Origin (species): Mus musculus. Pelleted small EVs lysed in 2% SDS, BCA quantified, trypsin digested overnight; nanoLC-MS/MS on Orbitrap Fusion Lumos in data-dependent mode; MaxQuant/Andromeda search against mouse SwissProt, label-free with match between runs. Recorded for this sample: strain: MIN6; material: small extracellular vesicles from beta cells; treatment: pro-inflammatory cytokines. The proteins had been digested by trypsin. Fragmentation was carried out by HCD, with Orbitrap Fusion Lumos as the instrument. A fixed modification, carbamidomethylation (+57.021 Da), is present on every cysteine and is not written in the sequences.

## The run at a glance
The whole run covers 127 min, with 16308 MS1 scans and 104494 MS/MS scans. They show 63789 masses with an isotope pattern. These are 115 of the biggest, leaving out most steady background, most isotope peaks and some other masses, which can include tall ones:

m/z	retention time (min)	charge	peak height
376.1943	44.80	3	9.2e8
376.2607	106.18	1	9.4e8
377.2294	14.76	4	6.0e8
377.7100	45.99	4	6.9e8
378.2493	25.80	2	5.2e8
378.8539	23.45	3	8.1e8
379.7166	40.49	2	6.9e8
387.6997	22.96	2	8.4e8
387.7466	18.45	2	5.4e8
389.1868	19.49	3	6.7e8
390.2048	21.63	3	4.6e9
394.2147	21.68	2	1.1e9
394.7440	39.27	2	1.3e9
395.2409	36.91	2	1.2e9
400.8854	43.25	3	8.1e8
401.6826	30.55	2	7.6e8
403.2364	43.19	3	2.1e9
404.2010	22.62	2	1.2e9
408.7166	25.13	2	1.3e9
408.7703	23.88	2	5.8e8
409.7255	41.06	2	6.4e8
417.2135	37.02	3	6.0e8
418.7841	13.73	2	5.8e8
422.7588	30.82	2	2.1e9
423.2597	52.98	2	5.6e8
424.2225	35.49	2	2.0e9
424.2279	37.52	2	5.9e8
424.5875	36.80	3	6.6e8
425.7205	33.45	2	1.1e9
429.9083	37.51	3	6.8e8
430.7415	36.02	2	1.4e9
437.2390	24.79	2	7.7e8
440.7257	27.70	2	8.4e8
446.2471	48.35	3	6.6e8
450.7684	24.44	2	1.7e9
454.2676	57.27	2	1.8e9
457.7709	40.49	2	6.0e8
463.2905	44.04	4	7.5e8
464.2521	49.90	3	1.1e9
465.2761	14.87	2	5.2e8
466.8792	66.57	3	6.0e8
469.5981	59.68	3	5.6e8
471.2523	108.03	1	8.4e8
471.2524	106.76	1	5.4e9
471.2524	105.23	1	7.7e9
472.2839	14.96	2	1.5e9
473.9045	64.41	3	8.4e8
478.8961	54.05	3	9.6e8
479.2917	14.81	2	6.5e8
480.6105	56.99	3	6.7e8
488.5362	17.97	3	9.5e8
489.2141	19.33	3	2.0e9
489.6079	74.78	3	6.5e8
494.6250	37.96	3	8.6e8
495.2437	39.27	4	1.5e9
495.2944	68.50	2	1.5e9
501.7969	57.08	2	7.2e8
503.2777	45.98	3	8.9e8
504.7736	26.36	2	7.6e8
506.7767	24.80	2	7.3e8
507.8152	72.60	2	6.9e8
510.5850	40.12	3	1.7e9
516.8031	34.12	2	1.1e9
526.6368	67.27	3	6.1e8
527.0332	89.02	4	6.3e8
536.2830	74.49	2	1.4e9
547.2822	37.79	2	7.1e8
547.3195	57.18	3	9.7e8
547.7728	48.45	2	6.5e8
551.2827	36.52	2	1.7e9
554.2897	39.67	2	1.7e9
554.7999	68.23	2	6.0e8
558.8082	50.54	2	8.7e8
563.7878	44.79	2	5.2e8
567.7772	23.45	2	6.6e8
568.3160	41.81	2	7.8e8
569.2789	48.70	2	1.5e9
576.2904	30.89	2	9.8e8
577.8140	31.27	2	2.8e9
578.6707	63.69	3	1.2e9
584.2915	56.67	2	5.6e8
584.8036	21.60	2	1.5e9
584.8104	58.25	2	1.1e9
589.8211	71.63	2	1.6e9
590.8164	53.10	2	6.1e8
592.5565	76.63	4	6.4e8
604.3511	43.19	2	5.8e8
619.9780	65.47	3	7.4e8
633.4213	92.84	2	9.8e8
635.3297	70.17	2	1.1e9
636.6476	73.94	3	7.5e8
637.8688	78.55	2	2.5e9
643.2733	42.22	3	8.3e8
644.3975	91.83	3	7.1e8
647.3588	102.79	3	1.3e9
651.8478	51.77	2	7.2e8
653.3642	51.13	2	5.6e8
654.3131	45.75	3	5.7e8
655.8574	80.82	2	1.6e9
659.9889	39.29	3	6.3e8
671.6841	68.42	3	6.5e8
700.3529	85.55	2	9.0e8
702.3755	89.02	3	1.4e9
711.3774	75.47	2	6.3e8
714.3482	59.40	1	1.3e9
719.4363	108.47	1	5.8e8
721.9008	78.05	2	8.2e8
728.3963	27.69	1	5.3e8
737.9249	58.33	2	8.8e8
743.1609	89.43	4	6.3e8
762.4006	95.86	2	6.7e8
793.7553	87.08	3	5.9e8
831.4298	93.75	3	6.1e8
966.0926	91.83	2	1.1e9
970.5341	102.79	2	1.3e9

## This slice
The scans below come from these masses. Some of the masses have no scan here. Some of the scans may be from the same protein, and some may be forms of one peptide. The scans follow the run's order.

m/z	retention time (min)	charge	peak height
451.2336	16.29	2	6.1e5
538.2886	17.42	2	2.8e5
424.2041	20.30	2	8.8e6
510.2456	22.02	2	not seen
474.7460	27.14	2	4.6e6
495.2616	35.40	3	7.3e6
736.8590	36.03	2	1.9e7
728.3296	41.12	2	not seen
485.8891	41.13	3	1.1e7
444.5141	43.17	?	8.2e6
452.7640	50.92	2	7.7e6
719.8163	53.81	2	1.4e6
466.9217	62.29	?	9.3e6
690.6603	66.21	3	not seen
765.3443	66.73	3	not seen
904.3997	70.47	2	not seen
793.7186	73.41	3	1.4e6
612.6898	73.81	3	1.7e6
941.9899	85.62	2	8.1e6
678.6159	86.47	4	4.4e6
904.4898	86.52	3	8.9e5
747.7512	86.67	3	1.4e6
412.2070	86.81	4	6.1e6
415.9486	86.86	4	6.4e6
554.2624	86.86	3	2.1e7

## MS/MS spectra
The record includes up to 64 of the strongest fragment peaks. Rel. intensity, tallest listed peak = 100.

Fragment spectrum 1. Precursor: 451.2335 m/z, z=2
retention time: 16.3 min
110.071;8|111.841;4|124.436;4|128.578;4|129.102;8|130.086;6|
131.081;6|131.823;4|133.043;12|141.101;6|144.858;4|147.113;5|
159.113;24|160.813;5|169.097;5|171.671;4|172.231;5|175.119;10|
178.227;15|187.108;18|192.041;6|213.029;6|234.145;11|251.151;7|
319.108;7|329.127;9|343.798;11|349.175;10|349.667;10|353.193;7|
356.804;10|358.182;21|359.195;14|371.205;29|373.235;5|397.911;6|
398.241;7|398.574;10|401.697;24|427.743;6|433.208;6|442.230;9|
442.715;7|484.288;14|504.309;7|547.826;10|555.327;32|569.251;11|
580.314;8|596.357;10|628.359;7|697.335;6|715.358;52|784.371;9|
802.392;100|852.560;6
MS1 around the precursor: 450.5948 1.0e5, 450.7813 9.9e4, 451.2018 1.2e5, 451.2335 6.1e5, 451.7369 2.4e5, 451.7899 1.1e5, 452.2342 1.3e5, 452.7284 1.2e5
Matched peaks: 147.113 -> y1 +K, 234.145 -> y2 +S, 371.205 -> y3 +H, 484.288 -> y4 +I, 555.327 -> y5 +A, 715.358 -> y6 +C, 358.182 -> y6^2+, 802.392 -> y7 +S, 401.697 -> y7^2+, 187.108 -> b2 +VS, 129.102 -> y1-H2O, 130.086 -> y1-NH3, 353.193 -> y3-H2O, 349.175 -> y6-H2O^2+, 349.667 -> y6-NH3^2+, 784.371 -> y7-H2O, 169.097 -> b2-H2O, 329.127 -> b3-H2O, 159.113 -> a2, 442.230 -> p-H2O^2+, 442.715 -> p-NH3^2+, 251.151 -> int IH, 319.108 -> int SCA, 110.071 -> imm H, 133.043 -> imm C(cam)
Top candidate: VSCAIHSK (near certain)
From: Small ribosomal subunit protein eS26 (Rps26, P62855)

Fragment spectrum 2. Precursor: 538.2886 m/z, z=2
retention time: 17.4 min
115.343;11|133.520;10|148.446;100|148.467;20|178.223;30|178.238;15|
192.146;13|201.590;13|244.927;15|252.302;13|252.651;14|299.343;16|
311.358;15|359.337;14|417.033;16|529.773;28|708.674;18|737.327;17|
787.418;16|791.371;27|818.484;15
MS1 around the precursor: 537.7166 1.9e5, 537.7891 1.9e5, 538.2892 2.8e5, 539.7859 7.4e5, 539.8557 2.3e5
Matched peaks: 791.371 -> y6, 787.418 -> b6, 529.773 -> p-NH3^2+
Top candidate: KRPFEENR (toss-up)
From: Heterogeneous nuclear ribonucleoprotein U-like protein 1 (Hnrnpul1, Q8VDM6), if the peptide is right

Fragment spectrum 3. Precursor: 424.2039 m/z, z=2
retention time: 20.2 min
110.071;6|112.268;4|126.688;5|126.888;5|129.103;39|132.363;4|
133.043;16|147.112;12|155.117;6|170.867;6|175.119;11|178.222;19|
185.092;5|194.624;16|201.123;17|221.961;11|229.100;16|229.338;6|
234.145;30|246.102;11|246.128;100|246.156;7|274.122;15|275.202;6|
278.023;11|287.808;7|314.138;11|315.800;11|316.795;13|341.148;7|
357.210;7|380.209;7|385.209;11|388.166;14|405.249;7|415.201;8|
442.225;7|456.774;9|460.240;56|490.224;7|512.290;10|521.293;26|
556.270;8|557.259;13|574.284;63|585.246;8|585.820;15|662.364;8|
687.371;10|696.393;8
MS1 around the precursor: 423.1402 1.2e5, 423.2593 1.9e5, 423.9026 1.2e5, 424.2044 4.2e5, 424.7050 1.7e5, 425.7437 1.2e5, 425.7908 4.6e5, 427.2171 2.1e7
Matched peaks: 147.112 -> y1 +K, 234.145 -> y2 +S, 460.240 -> y4 +PE, 574.284 -> y5 +N, 687.371 -> y6 +L, 274.122 -> b2 +CL, 388.166 -> b3 +N, 129.103 -> y1-H2O, 442.225 -> y4-H2O, 556.270 -> y5-H2O, 557.259 -> y5-NH3, 133.043 -> a1, 246.128 -> a2, 415.201 -> p-H2O^2+, 341.148 -> int NPE
Top candidate: CLNPESK (near certain)
From: C-X-C motif chemokine 10 (Cxcl10, P17515)

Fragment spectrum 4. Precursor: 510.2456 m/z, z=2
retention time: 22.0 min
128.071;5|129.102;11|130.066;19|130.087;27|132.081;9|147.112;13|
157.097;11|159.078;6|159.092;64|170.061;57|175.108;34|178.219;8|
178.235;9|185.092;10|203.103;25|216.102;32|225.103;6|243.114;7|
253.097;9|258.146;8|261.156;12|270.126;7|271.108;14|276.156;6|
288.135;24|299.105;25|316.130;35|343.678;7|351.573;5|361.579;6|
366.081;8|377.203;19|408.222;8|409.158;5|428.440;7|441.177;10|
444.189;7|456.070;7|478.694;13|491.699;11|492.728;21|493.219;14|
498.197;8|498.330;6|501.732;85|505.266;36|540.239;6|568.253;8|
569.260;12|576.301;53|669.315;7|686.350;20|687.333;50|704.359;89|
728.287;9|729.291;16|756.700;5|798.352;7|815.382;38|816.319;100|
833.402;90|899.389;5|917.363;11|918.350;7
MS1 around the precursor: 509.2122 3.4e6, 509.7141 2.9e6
Matched peaks: 147.112 -> y1 +K, 276.156 -> y2 +E, 377.203 -> y3 +T, 505.266 -> y5 +GA, 576.301 -> y6 +A, 704.359 -> y7 +Q, 833.402 -> y8 +E, 316.130 -> b2 +WE, 444.189 -> b3 +Q, 129.102 -> y1-H2O, 130.087 -> y1-NH3, 258.146 -> y2-H2O, 686.350 -> y7-H2O, 687.333 -> y7-NH3, 343.678 -> y7-H2O^2+, 498.197 -> b4-NH3, 288.135 -> a2, 501.732 -> p-NH3^2+, 159.092 -> imm W
Top candidate: WEQAGATEK (near certain)
From: Histocompatibility 2, Q region locus 4 (H2-Q4, Q8HWB2)
Further peaks fit a co-eluting peptide: TTSCCFGGK (2+, m/z 509.21): 203.103 -> b2, 261.156 -> y3, 408.222 -> y4, 568.253 -> y5, 728.287 -> y6

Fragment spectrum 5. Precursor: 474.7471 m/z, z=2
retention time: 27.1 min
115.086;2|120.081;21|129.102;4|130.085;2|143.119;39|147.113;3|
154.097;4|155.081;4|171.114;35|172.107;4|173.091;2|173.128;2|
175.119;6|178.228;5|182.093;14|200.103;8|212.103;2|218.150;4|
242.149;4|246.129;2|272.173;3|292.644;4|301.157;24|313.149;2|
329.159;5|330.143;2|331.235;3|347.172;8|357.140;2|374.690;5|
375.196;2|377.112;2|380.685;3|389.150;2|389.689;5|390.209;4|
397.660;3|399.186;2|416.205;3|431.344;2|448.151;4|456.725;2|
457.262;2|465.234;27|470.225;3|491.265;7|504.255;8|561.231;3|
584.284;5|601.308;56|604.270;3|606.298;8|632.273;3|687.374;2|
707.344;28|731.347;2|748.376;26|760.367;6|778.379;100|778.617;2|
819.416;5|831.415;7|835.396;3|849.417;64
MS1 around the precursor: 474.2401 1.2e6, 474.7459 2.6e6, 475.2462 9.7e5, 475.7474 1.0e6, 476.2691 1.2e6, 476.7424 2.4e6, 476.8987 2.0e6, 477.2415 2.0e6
Matched peaks: 147.113 -> y1 +K, 218.150 -> y2 +A, 331.235 -> y3 +I, 491.265 -> y4 +C, 606.298 -> y5 +D, 707.344 -> y6 +T, 778.379 -> y7 +A, 389.689 -> y7^2+, 849.417 -> y8 +A, 171.114 -> b2 +VA, 242.149 -> b3 +A, 731.347 -> b7, 129.102 -> y1-H2O, 130.085 -> y1-NH3, 760.367 -> y7-H2O, 380.685 -> y7-H2O^2+, 831.415 -> y8-H2O, 416.205 -> y8-H2O^2+, 143.119 -> a2, 155.081 -> int AT-H2O, 173.091 -> int AT, 377.112 -> int TDC, 389.150 -> int DCI, 448.151 -> int ATDC
Top candidate: VAATDCIAK (near certain)

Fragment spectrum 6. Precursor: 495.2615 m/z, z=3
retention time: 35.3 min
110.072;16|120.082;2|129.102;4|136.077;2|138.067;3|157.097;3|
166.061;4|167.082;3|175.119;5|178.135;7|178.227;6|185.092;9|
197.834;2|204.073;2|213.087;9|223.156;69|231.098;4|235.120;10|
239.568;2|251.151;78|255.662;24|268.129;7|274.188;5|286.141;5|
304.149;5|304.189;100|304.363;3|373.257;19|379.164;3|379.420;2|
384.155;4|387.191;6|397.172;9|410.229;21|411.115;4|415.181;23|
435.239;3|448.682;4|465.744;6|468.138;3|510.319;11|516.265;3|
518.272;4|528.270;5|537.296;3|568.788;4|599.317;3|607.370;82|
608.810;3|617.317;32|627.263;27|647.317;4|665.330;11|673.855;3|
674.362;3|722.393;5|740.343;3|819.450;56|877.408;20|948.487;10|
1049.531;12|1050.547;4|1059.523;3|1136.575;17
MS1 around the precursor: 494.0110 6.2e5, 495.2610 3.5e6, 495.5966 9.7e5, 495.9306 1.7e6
Matched peaks: 175.119 -> y1 +R, 274.188 -> y2 +V, 373.257 -> y3 +V, 510.319 -> y4 +H, 255.662 -> y4^2+, 607.370 -> y5 +P, 304.189 -> y5^2+, 722.393 -> y6 +D, 819.450 -> y7 +P, 410.229 -> y7^2+, 948.487 -> y8 +E, 1049.531 -> y9 +T, 1136.575 -> y10 +S, 568.788 -> y10^2+, 617.317 -> y11^2+ +P, 673.855 -> y12^2+ +L, 251.151 -> b2 +HL, 435.239 -> b4 +PS, 665.330 -> b6 +TE, 877.408 -> b8 +PD, 465.744 -> y8-H2O^2+, 516.265 -> y9-H2O^2+, 608.810 -> y11-NH3^2+, 518.272 -> b5-H2O, 647.317 -> b6-H2O, 223.156 -> a2, 157.097 -> int PS-CO, 167.082 -> int PS-H2O, 185.092 -> int PS, 213.087 -> int PD, 231.098 -> int TE, 235.120 -> int PH, 268.129 -> int PST-H2O, 286.141 -> int PST, 415.181 -> int PSTE, 627.263 -> int PSTEPD, 110.072 -> imm H, 674.362 -> y12^2+ 13C
Top candidate: HLPSTEPDPHVVR (near certain)
From: Heterogeneous nuclear ribonucleoprotein U-like protein 1 (Hnrnpul1, Q8VDM6)

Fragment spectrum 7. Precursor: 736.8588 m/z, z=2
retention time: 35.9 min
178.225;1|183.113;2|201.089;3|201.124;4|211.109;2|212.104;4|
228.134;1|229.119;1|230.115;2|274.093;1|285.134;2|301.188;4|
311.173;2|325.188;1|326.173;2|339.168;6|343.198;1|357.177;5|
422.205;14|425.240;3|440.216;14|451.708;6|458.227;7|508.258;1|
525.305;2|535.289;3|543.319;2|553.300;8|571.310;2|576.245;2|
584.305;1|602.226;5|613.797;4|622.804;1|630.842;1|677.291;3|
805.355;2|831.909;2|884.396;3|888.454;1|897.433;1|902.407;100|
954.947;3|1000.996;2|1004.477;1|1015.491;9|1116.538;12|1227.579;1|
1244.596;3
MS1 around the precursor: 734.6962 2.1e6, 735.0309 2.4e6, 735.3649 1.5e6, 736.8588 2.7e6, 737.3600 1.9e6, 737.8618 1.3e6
Matched peaks: 301.188 -> y3 +GPK, 576.245 -> y5 +CD, 677.291 -> y6 +T, 805.355 -> y7 +Q, 902.407 -> y8 +P, 451.708 -> y8^2+, 1015.491 -> y9 +L, 1116.538 -> y10 +T, 1244.596 -> y11 +Q, 622.804 -> y11^2+, 229.119 -> b2 +EV, 357.177 -> b3 +Q, 458.227 -> b4 +T, 571.310 -> b5 +L, 884.396 -> y8-H2O, 1227.579 -> y11-NH3, 613.797 -> y11-H2O^2+, 211.109 -> b2-H2O, 339.168 -> b3-H2O, 440.216 -> b4-H2O, 553.300 -> b5-H2O, 201.124 -> a2, 543.319 -> a5, 212.104 -> int QT-H2O, 228.134 -> int VQ, 230.115 -> int QT, 325.188 -> int QTL-H2O, 343.198 -> int QTL, 602.226 -> int PQTCD
Top candidate: EVQTLPQTCDGPK (near certain)

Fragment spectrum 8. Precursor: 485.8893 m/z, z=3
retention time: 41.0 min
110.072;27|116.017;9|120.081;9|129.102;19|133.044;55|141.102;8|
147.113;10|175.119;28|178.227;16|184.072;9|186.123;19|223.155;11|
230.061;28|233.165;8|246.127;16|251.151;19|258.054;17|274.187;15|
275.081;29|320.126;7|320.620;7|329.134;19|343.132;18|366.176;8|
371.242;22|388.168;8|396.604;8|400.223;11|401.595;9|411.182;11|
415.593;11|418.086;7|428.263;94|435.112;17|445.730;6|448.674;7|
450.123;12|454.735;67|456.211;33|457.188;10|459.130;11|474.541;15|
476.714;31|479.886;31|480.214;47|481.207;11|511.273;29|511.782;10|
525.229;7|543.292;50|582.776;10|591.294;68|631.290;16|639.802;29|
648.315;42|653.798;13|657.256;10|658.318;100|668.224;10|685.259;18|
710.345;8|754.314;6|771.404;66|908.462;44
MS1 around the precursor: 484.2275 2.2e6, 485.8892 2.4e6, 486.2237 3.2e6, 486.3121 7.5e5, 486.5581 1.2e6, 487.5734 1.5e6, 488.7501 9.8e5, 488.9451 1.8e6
Matched peaks: 175.119 -> y1 +R, 274.187 -> y2 +V, 371.242 -> y3 +P, 186.123 -> y3^2+, 428.263 -> y4 +G, 543.292 -> y5 +D, 658.318 -> y6 +D, 771.404 -> y7 +I, 908.462 -> y8 +H, 454.735 -> y8^2+, 511.273 -> y9^2+ +I, 591.294 -> y10^2+ +C, 648.315 -> y11^2+ +N, 275.081 -> b2 +CN, 435.112 -> b3 +C, 685.259 -> b5 +IH, 343.132 -> b5^2+, 457.188 -> b7^2+ +ID, 445.730 -> y8-H2O^2+, 582.776 -> y10-NH3^2+, 639.802 -> y11-NH3^2+, 258.054 -> b2-NH3, 418.086 -> b3-NH3, 668.224 -> b5-NH3, 448.674 -> b7-NH3^2+, 133.044 -> a1, 479.886 -> p-H2O^3+, 480.214 -> p-NH3^3+, 223.155 -> int IH-CO, 251.151 -> int IH, 366.176 -> int HID, 388.168 -> int NCI, 411.182 -> int CIH, 481.207 -> int HIDD, 525.229 -> int NCIH, 110.072 -> imm H
Top candidate: CNCIHIDDGPVR (near certain)
From: C-X-C motif chemokine 10 (Cxcl10, P17515)

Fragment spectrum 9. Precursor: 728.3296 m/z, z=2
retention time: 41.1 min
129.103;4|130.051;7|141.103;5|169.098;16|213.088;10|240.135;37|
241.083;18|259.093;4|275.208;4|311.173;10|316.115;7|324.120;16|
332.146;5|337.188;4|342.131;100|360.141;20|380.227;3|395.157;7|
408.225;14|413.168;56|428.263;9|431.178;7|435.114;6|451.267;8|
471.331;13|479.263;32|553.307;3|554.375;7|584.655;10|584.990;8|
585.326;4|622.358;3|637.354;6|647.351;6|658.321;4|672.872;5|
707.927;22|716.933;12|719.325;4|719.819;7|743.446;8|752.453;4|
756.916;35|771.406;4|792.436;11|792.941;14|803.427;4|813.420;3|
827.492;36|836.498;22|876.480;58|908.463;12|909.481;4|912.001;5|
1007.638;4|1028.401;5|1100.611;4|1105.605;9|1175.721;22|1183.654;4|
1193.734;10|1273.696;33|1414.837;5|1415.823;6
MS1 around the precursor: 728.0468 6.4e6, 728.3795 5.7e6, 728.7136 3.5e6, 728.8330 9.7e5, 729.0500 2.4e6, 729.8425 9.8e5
Same neutral mass as scan 8, in a different charge state and at about the same time. Recurring here: that scan's b3, y4, y6, y7 and y8.
Matched peaks: 428.263 -> y4, 658.321 -> y6 +DD, 771.406 -> y7 +I, 908.463 -> y8 +H, 435.114 -> b3 +CNC, 1028.401 -> b8, 719.325 -> p-H2O^2+, 719.819 -> p-NH3^2+
Top candidate: CNCIHIDDGPVR (very likely)
From: C-X-C motif chemokine 10 (Cxcl10, P17515)

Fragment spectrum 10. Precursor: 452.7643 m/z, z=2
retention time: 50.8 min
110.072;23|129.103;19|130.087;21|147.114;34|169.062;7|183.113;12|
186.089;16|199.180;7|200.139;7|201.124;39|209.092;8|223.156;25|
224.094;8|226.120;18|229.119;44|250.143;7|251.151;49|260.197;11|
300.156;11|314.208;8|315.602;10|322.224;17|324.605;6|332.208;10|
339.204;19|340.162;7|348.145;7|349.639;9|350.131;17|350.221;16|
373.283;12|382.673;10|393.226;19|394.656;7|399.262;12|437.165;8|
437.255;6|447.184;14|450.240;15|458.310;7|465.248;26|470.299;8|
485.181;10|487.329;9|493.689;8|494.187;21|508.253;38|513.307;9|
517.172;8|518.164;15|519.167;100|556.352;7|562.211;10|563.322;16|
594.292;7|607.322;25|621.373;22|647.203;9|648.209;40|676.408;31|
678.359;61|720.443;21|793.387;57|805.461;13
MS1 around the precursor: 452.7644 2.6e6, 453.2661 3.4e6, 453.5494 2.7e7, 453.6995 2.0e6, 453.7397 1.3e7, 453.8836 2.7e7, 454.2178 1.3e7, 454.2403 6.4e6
Matched peaks: 147.114 -> y1 +K, 450.240 -> y4 +ATM, 563.322 -> y5 +I, 676.408 -> y6 +I, 229.119 -> b2 +VE, 129.103 -> y1-H2O, 130.087 -> y1-NH3, 201.124 -> a2, 314.208 -> a3
Top candidate: VEIIATMK (near certain)
From: C-X-C motif chemokine 10 (Cxcl10, P17515)

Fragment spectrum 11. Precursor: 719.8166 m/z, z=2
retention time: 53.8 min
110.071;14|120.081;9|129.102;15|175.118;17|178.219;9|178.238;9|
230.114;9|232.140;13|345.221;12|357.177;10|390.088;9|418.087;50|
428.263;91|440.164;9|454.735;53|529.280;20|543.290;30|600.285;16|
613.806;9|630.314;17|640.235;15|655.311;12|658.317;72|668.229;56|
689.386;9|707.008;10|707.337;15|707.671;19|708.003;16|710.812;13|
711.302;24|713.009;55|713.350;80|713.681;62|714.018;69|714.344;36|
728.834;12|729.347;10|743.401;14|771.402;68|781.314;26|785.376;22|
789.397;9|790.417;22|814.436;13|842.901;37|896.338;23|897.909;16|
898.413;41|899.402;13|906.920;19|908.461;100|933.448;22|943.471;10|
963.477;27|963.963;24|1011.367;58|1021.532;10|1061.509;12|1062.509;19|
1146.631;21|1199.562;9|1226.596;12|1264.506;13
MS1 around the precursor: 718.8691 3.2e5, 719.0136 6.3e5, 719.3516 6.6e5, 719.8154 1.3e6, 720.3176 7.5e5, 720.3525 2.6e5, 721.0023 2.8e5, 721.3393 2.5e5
Compared with scan 9, this peptide measures about 17.03 Da lighter. Shared peaks include scan 9's y4, y6, y7 and y8. Shifted by that mass: that scan's b3 to 418.087, b8 to 1011.367.
Matched peaks: 175.118 -> y1 +R, 428.263 -> y4 +GPV, 543.290 -> y5 +D, 658.317 -> y6 +D, 771.402 -> y7 +I, 908.461 -> y8 +H, 454.735 -> y8^2+, 418.087 -> b3 +CN[-17.0265]C, 668.229 -> b5 +IH, 781.314 -> b6 +I, 896.338 -> b7 +D, 1011.367 -> b8 +D, 1264.506 -> b11 +GPV, 440.164 -> b7-NH3^2+, 390.088 -> a3, 640.235 -> a5, 710.812 -> p-H2O^2+, 711.302 -> p-NH3^2+, 110.071 -> imm H
Top candidate: CN[-17.0265]CIHIDDGPVR (likely)
From: C-X-C motif chemokine 10 (Cxcl10, P17515), if the peptide is right

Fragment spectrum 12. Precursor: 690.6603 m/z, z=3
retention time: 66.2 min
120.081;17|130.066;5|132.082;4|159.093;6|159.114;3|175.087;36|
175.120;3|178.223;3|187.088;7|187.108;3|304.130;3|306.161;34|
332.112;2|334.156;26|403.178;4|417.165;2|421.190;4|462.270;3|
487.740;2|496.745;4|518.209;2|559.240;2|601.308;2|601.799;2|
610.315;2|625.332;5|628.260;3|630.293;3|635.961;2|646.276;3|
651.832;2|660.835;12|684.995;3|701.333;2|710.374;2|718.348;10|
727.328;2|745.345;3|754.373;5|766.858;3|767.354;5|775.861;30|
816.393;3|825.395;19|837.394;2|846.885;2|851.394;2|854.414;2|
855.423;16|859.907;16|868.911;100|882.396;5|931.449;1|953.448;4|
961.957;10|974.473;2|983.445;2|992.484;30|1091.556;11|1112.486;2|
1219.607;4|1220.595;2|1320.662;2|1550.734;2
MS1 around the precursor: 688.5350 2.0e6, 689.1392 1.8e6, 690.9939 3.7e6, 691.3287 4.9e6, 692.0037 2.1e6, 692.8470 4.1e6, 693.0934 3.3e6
Matched peaks: 175.120 -> y1 +R, 462.270 -> y4 +SSL, 625.332 -> y5 +Y, 754.373 -> y6 +E, 855.423 -> y7 +T, 992.484 -> y8 +H, 496.745 -> y8^2+, 1091.556 -> y9 +V, 1219.607 -> y10 +Q, 610.315 -> y10^2+, 1320.662 -> y11 +T, 660.835 -> y11^2+, 718.348 -> y12^2+ +D, 775.861 -> y13^2+ +D, 825.395 -> y14^2+ +V, 868.911 -> y15^2+ +S, 961.957 -> y16^2+ +W, 334.156 -> b2 +FW, 421.190 -> b3 +S, 974.473 -> y8-H2O, 487.740 -> y8-H2O^2+, 601.308 -> y10-H2O^2+, 601.799 -> y10-NH3^2+, 651.832 -> y11-H2O^2+, 766.858 -> y13-H2O^2+, 767.354 -> y13-NH3^2+, 816.393 -> y14-H2O^2+, 859.907 -> y15-H2O^2+, 953.448 -> y16-NH3^2+, 403.178 -> b3-H2O, 306.161 -> a2, 159.114 -> int SV-CO, 187.108 -> int SV, 332.112 -> int DDT, 417.165 -> int SVDD, 120.081 -> imm F, 159.093 -> imm W
Top candidate: FWSVDDTQVHTEYSSLR (near certain)

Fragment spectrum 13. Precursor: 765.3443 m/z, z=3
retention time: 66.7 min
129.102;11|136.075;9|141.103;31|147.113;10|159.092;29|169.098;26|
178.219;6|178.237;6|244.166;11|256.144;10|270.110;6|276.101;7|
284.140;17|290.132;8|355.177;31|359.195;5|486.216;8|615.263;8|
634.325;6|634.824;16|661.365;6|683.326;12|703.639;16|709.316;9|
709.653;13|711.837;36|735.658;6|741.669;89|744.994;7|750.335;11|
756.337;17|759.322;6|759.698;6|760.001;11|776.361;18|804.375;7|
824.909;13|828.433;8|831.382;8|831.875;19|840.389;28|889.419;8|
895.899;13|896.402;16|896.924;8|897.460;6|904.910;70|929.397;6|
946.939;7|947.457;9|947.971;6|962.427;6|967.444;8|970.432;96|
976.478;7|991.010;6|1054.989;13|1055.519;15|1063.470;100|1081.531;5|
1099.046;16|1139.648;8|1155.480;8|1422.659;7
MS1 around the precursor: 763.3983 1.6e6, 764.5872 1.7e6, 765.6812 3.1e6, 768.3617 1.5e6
Matched peaks: 147.113 -> y1 +K, 661.365 -> y5, 976.478 -> y7 +WE, 683.326 -> y10^2+ +PEY, 1422.659 -> y11 +G, 711.837 -> y11^2+, 776.361 -> y12^2+ +E, 840.389 -> y13^2+ +Q, 904.910 -> y14^2+ +E, 970.432 -> y15^2+ +M, 1063.470 -> y16^2+ +W, 709.316 -> y16^3+, 741.669 -> y17^3+ +P, 169.098 -> b2 +AP, 355.177 -> b3 +W, 486.216 -> b4 +M, 615.263 -> b5 +E, 1155.480 -> b10, 129.102 -> y1-H2O, 359.195 -> y3-NH3, 831.382 -> y13-H2O^2+, 831.875 -> y13-NH3^2+, 895.899 -> y14-H2O^2+, 896.402 -> y14-NH3^2+, 141.103 -> a2, 256.144 -> int PW-CO, 284.140 -> int PW, 136.075 -> imm Y, 159.092 -> imm W, 709.653 -> y16^3+ 13C
Top candidate: APWMEQEGPEYWERETQK (near certain)
From: Histocompatibility 2, Q region locus 4 (H2-Q4, Q8HWB2)

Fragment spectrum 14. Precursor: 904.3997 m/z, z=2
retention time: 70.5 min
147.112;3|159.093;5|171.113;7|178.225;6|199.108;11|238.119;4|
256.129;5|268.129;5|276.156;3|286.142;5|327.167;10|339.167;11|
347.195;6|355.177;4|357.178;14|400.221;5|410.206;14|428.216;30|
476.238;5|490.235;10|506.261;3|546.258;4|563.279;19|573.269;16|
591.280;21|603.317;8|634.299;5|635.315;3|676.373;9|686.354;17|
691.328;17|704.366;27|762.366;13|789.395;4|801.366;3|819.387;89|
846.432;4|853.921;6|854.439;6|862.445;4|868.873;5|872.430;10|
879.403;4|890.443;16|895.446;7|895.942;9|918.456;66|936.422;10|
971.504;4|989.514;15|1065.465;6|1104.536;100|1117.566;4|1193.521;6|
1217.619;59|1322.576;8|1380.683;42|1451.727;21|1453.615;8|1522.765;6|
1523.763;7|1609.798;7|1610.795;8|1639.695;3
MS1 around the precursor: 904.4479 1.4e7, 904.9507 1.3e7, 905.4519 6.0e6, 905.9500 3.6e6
Matched peaks: 490.235 -> y3 +WER, 879.403 -> y6 +PEY, 936.422 -> y7 +G, 1065.465 -> y8 +E, 1193.521 -> y9 +Q, 1322.576 -> y10 +E, 1453.615 -> y11 +M, 1639.695 -> y12 +W, 868.873 -> y13^2+ +P, 355.177 -> b3 +APW, 159.093 -> imm W
Top candidate: APWMEQEGPEYWER (very likely)
From: Histocompatibility 2, Q region locus 4 (H2-Q4, Q8HWB2) (or a close relative)

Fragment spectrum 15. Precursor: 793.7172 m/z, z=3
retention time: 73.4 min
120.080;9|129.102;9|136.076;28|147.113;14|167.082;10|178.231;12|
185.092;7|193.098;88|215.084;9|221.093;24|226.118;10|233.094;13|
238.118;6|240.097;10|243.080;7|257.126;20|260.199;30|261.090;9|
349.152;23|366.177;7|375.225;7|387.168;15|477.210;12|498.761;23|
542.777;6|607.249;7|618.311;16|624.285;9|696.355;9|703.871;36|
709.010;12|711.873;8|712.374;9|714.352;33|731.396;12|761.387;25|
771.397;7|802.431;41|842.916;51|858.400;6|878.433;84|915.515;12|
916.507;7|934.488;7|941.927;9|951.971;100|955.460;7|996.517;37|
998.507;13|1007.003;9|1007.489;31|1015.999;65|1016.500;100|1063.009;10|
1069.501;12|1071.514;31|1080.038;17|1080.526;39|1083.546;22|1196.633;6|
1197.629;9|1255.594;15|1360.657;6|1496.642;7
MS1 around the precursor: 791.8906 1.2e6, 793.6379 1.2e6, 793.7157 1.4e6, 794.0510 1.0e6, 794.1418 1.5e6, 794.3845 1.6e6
Matched peaks: 147.113 -> y1 +K, 260.199 -> y2 +L, 375.225 -> y3 +D, 618.311 -> y5 +NE, 731.396 -> y6 +L, 802.431 -> y7 +A, 915.515 -> y8 +I, 703.871 -> y12^2+, 761.387 -> y13^2+ +D, 842.916 -> y14^2+ +Y, 878.433 -> y15^2+ +A, 951.971 -> y16^2+ +F, 1015.999 -> y17^2+ +Q, 1080.038 -> y18^2+ +Q, 221.093 -> b2 +GY, 349.152 -> b3 +Q, 477.210 -> b4 +Q, 624.285 -> b5 +F, 129.102 -> y1-H2O, 1007.003 -> y17-H2O^2+, 1007.489 -> y17-NH3^2+, 1071.514 -> y18-NH3^2+, 607.249 -> b5-NH3, 193.098 -> a2, 257.126 -> int QQ, 120.080 -> imm F, 136.076 -> imm Y, 1016.500 -> y17^2+ 13C
Top candidate: GYQQFAYDGRDYIALNEDLK (near certain)
From: Histocompatibility 2, Q region locus 4 (H2-Q4, Q8HWB2)

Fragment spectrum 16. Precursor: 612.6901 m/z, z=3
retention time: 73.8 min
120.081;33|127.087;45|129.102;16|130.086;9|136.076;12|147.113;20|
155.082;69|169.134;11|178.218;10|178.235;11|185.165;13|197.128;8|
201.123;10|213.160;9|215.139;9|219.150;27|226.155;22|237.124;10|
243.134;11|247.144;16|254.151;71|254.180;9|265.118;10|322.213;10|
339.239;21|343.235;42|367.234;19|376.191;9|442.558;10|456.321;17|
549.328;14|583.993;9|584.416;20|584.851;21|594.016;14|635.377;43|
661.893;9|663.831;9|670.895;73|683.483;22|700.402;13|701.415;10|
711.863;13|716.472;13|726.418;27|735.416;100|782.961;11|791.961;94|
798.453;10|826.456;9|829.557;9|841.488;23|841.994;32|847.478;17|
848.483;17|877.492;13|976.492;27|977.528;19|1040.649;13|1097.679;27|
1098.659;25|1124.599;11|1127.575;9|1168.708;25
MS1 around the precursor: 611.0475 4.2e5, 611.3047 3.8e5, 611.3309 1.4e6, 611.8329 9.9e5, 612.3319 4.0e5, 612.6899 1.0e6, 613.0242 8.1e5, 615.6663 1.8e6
Matched peaks: 147.113 -> y1 +K, 343.235 -> y3 +PV, 456.321 -> y4 +L, 584.416 -> y5 +K, 683.483 -> y6 +V, 1040.649 -> y9 +DEL, 549.328 -> y10^2+ +G, 1168.708 -> y11 +A, 584.851 -> y11^2+, 635.377 -> y12^2+ +T, 670.895 -> y13^2+ +A, 735.416 -> y14^2+ +E, 791.961 -> y15^2+ +L, 841.488 -> y16^2+ +V, 155.082 -> b2 +GP, 254.151 -> b3 +V, 367.234 -> b4 +L, 129.102 -> y1-H2O, 130.086 -> y1-NH3, 661.893 -> y13-H2O^2+, 726.418 -> y14-H2O^2+, 782.961 -> y15-H2O^2+, 127.087 -> a2, 226.155 -> a3, 339.239 -> a4, 169.134 -> int PV-CO, 185.165 -> int VL-CO, 197.128 -> int PV, 213.160 -> int VL, 215.139 -> int LE-CO, 243.134 -> int LE, 841.994 -> y16^2+ 13C
Top candidate: GPVLEATAGDELVKLPVK (near certain)
From: Vascular endothelial growth factor receptor 3 (Flt4, P35917)

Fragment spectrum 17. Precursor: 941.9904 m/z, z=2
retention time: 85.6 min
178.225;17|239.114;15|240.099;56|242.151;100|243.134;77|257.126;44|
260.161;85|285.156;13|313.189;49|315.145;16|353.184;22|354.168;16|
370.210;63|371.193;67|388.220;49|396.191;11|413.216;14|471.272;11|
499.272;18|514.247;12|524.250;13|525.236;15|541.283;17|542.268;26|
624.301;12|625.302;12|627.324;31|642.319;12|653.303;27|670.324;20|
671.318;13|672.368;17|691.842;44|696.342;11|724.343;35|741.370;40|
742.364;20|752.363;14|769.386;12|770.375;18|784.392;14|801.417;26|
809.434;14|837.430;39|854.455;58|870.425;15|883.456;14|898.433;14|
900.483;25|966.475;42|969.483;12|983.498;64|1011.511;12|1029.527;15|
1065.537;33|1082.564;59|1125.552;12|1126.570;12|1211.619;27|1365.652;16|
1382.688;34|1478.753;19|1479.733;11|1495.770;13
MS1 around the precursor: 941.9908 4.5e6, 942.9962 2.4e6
Matched peaks: 260.161 -> y2 +QL, 388.220 -> y3 +Q, 672.368 -> y6 +NGL, 801.417 -> y7 +E, 900.483 -> y8 +V, 1029.527 -> y9 +E, 313.189 -> b3 +IAQ, 499.272 -> b4 +W, 627.324 -> b5 +Q, 741.370 -> b6 +N, 854.455 -> b7 +L, 983.498 -> b8 +E, 1082.564 -> b9 +V, 1211.619 -> b10 +E, 1382.688 -> b12 +NG, 1495.770 -> b13 +L, 242.151 -> y2-H2O, 243.134 -> y2-NH3, 370.210 -> y3-H2O, 371.193 -> y3-NH3, 784.392 -> y7-NH3, 883.456 -> y8-NH3, 1011.511 -> y9-H2O, 724.343 -> b6-NH3, 837.430 -> b7-NH3, 966.475 -> b8-NH3, 1065.537 -> b9-NH3, 1365.652 -> b12-NH3, 1478.753 -> b13-NH3, 471.272 -> a4, 257.126 -> int QQ, 285.156 -> int NGL, 315.145 -> int QW, 413.216 -> int NGLQ
Top candidate: IAQWQNLEVENGLQQL (near certain)

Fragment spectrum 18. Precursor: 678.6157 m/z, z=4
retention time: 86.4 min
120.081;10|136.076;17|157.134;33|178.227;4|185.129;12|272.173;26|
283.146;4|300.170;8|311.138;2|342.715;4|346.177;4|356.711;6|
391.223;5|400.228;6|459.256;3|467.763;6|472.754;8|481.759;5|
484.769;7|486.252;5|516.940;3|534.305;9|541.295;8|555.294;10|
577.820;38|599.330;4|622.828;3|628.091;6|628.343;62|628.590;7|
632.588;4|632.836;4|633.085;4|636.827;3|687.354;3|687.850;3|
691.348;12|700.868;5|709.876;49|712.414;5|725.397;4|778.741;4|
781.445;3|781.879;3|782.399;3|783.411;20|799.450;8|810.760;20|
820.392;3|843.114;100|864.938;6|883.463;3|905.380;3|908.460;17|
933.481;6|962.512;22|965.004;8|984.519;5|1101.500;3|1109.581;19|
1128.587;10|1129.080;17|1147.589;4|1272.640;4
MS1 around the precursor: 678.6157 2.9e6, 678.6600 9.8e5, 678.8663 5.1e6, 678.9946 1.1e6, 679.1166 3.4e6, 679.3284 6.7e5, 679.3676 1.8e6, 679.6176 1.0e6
Matched peaks: 272.173 -> y2 +PR, 628.343 -> y6, 725.397 -> y7 +P, 484.769 -> y9^2+ +SR, 534.305 -> y10^2+ +V, 577.820 -> y11^2+ +S, 709.876 -> y13^2+ +YT, 783.411 -> y14^2+ +F, 864.938 -> y15^2+ +Y, 908.460 -> y16^2+ +S, 965.004 -> y17^2+ +L, 810.760 -> y22^3+, 843.114 -> y23^3+ +P, 632.588 -> y23^4+, 185.129 -> b2 +AL, 700.868 -> y13-H2O^2+, 157.134 -> a2, 283.146 -> int YF-CO, 311.138 -> int YF, 599.330 -> int PPGPHL, 120.081 -> imm F, 136.076 -> imm Y, 632.836 -> y23^4+ 13C, 633.085 -> y23^4+ 13C2
Top candidate: ALPPGPHLLSYFYTSVSRPGLGEPR (near certain)
From: Histocompatibility 2, Q region locus 4 (H2-Q4, Q8HWB2)

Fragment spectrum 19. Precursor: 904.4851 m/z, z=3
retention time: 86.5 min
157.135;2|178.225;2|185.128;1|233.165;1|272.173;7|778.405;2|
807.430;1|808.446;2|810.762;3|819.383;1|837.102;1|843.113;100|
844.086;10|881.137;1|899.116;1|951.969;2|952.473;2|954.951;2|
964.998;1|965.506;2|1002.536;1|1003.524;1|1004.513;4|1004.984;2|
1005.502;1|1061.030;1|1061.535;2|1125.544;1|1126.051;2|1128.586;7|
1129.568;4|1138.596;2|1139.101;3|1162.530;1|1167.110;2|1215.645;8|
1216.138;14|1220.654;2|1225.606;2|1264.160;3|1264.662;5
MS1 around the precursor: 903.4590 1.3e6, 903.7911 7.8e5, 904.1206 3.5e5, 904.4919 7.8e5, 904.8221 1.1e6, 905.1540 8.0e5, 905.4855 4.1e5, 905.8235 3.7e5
The same neutral mass as scan 18, in a different charge state and at about the same time. Shared peaks include scan 18's b2, y2, y17^2+, y22^3+ and y23^3+.
Matched peaks: 272.173 -> y2 +PR, 964.998 -> y17^2+, 1138.596 -> y20^2+ +PHL, 1167.110 -> y21^2+ +G, 1215.645 -> y22^2+ +P, 810.762 -> y22^3+, 1264.160 -> y23^2+ +P, 843.113 -> y23^3+, 185.128 -> b2 +AL, 1220.654 -> b23^2+, 157.135 -> a2, 965.506 -> y17^2+ 13C, 1139.101 -> y20^2+ 13C, 1216.138 -> y22^2+ 13C, 1264.662 -> y23^2+ 13C
Top candidate: ALPPGPHLLSYFYTSVSRPGLGEPR (very likely)
From: Histocompatibility 2, Q region locus 4 (H2-Q4, Q8HWB2)

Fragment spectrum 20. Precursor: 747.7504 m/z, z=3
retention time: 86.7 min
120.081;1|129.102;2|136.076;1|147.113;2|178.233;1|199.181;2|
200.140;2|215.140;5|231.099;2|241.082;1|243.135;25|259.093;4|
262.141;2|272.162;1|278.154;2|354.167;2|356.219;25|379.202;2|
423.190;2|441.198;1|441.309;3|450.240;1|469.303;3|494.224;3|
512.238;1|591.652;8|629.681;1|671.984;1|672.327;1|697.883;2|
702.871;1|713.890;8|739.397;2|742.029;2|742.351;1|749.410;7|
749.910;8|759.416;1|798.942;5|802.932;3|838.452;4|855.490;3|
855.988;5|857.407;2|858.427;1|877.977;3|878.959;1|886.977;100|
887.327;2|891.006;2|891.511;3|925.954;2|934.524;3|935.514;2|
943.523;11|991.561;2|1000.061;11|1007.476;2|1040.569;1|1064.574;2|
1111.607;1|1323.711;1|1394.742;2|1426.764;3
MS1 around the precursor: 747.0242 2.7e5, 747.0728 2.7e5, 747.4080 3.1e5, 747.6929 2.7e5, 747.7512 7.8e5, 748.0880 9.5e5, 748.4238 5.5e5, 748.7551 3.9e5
Matched peaks: 147.113 -> y1 +K, 278.154 -> y2 +M, 379.202 -> y3 +T, 450.240 -> y4 +A, 702.871 -> y12^2+, 759.416 -> y13^2+ +L, 802.932 -> y14^2+ +S, 838.452 -> y15^2+ +A, 886.977 -> y16^2+ +P, 943.523 -> y17^2+ +I, 1000.061 -> y18^2+ +I, 1064.574 -> y19^2+ +E, 243.135 -> b2 +LE, 356.219 -> b3 +I, 469.303 -> b4 +I, 129.102 -> y1-H2O, 877.977 -> y16-H2O^2+, 215.140 -> a2, 441.309 -> a4, 272.162 -> int ASL
Top candidate: LEIIPASLSCPRVEIIATMK (near certain)
From: C-X-C motif chemokine 10 (Cxcl10, P17515)

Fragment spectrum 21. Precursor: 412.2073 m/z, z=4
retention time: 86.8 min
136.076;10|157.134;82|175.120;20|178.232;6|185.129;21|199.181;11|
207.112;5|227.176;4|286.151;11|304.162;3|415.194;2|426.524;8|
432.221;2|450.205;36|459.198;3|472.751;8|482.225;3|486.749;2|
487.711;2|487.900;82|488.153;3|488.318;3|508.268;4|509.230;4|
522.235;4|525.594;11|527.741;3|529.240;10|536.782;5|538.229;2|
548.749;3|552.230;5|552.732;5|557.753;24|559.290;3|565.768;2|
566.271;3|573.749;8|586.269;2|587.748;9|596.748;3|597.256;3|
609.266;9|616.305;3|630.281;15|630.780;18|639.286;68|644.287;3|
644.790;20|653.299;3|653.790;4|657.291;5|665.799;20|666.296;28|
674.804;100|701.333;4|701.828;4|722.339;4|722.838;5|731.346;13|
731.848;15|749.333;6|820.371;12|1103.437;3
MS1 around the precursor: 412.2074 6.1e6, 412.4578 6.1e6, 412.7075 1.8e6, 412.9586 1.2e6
Matched peaks: nothing assigned
Top candidate: unassigned

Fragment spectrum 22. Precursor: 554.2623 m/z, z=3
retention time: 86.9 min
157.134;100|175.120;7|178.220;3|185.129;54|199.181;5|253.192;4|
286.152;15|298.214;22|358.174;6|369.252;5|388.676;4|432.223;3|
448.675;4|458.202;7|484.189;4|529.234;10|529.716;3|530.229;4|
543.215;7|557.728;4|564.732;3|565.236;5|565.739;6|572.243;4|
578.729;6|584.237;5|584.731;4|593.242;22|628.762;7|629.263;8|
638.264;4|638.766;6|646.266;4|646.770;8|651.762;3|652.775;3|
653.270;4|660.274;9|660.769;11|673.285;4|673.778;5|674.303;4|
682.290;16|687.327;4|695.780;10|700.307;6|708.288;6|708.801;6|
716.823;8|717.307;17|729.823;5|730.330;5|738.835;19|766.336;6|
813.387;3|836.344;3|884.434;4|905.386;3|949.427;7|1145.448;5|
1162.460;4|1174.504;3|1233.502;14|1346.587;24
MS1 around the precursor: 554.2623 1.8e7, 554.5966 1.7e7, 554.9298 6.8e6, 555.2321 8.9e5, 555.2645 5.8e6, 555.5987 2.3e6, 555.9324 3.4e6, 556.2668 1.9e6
Matched peaks: 175.120 -> y1 +R, 529.716 -> y9^2+, 565.236 -> y10^2+ +A, 646.770 -> y11^2+ +Y, 682.290 -> y12^2+ +A, 738.835 -> y13^2+ +L, 185.129 -> b2 +AL, 298.214 -> b3 +L, 369.252 -> b4 +A, 638.264 -> y11-NH3^2+, 673.285 -> y12-H2O^2+, 673.778 -> y12-NH3^2+, 729.823 -> y13-H2O^2+, 157.134 -> a2, 565.739 -> y10^2+ 13C, 730.330 -> y13-H2O^2+ 13C
Top candidate: ALLAYAFALAGNQER with an iron(III) ion in place of three protons (+52.911 Da) (unlocalised) (long shot)

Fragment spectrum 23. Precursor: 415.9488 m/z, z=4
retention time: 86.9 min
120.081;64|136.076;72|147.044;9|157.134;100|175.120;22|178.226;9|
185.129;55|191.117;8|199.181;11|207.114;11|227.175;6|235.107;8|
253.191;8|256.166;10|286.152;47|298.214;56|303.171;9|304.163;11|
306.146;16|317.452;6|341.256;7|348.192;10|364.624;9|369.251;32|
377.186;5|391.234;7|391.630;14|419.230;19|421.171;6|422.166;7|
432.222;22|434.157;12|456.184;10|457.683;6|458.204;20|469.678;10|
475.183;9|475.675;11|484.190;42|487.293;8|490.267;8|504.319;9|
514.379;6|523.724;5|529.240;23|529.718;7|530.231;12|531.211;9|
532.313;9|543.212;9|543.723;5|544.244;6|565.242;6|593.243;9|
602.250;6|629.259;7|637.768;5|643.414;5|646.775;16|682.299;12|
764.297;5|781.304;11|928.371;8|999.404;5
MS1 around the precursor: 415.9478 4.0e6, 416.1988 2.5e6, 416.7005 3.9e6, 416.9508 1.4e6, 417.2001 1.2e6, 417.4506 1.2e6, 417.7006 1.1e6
Matched peaks: nothing assigned
Top candidate: not identified

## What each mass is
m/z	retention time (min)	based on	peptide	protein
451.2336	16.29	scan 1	VSCAIHSK	Rps26
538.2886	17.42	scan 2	KRPFEENR (uncertain)	Hnrnpul1, if the peptide is right
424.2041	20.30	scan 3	CLNPESK	Cxcl10
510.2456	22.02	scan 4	WEQAGATEK	H2-Q4
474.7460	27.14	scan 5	VAATDCIAK	-
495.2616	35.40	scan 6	HLPSTEPDPHVVR	Hnrnpul1
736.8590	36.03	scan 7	EVQTLPQTCDGPK	-
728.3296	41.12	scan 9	CNCIHIDDGPVR	Cxcl10
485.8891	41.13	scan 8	CNCIHIDDGPVR	Cxcl10
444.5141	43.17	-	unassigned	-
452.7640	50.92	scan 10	VEIIATMK	Cxcl10
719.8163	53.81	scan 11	CN[-17.0265]CIHIDDGPVR (uncertain)	Cxcl10, if the peptide is right
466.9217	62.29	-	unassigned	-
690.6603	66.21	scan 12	FWSVDDTQVHTEYSSLR	-
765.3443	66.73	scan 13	APWMEQEGPEYWERETQK	H2-Q4
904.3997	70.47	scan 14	APWMEQEGPEYWER	H2-Q4 (or a close relative)
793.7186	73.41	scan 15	GYQQFAYDGRDYIALNEDLK	H2-Q4
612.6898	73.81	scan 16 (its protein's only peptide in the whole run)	GPVLEATAGDELVKLPVK	Flt4 (rests on one peptide)
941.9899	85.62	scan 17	IAQWQNLEVENGLQQL	-
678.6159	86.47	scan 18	ALPPGPHLLSYFYTSVSRPGLGEPR	H2-Q4
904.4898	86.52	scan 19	ALPPGPHLLSYFYTSVSRPGLGEPR	H2-Q4
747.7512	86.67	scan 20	LEIIPASLSCPRVEIIATMK	Cxcl10
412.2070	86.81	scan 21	unassigned	-
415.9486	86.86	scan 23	unassigned	-
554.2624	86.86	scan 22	ALLAYAFALAGNQER with an iron(III) ion in place of three protons (+52.911 Da) (unlocalised) (only a guess)	-

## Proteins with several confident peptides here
- Scans 3, 8, 9, 10 and 20: 4 peptides of C-X-C motif chemokine 10 (Cxcl10, P17515). These scans cover residues 30-41, 48-67 and 74-80 of its 98 residues. Scan 11 may belong here too.
- Scans 4, 13, 14, 15, 18 and 19: 5 peptides of Histocompatibility 2, Q region locus 4 (H2-Q4, Q8HWB2). These scans cover residues 46-70, 98-115, 161-180 and 196-204 of its 354 residues. 1 of the peptides could also come from a close relative.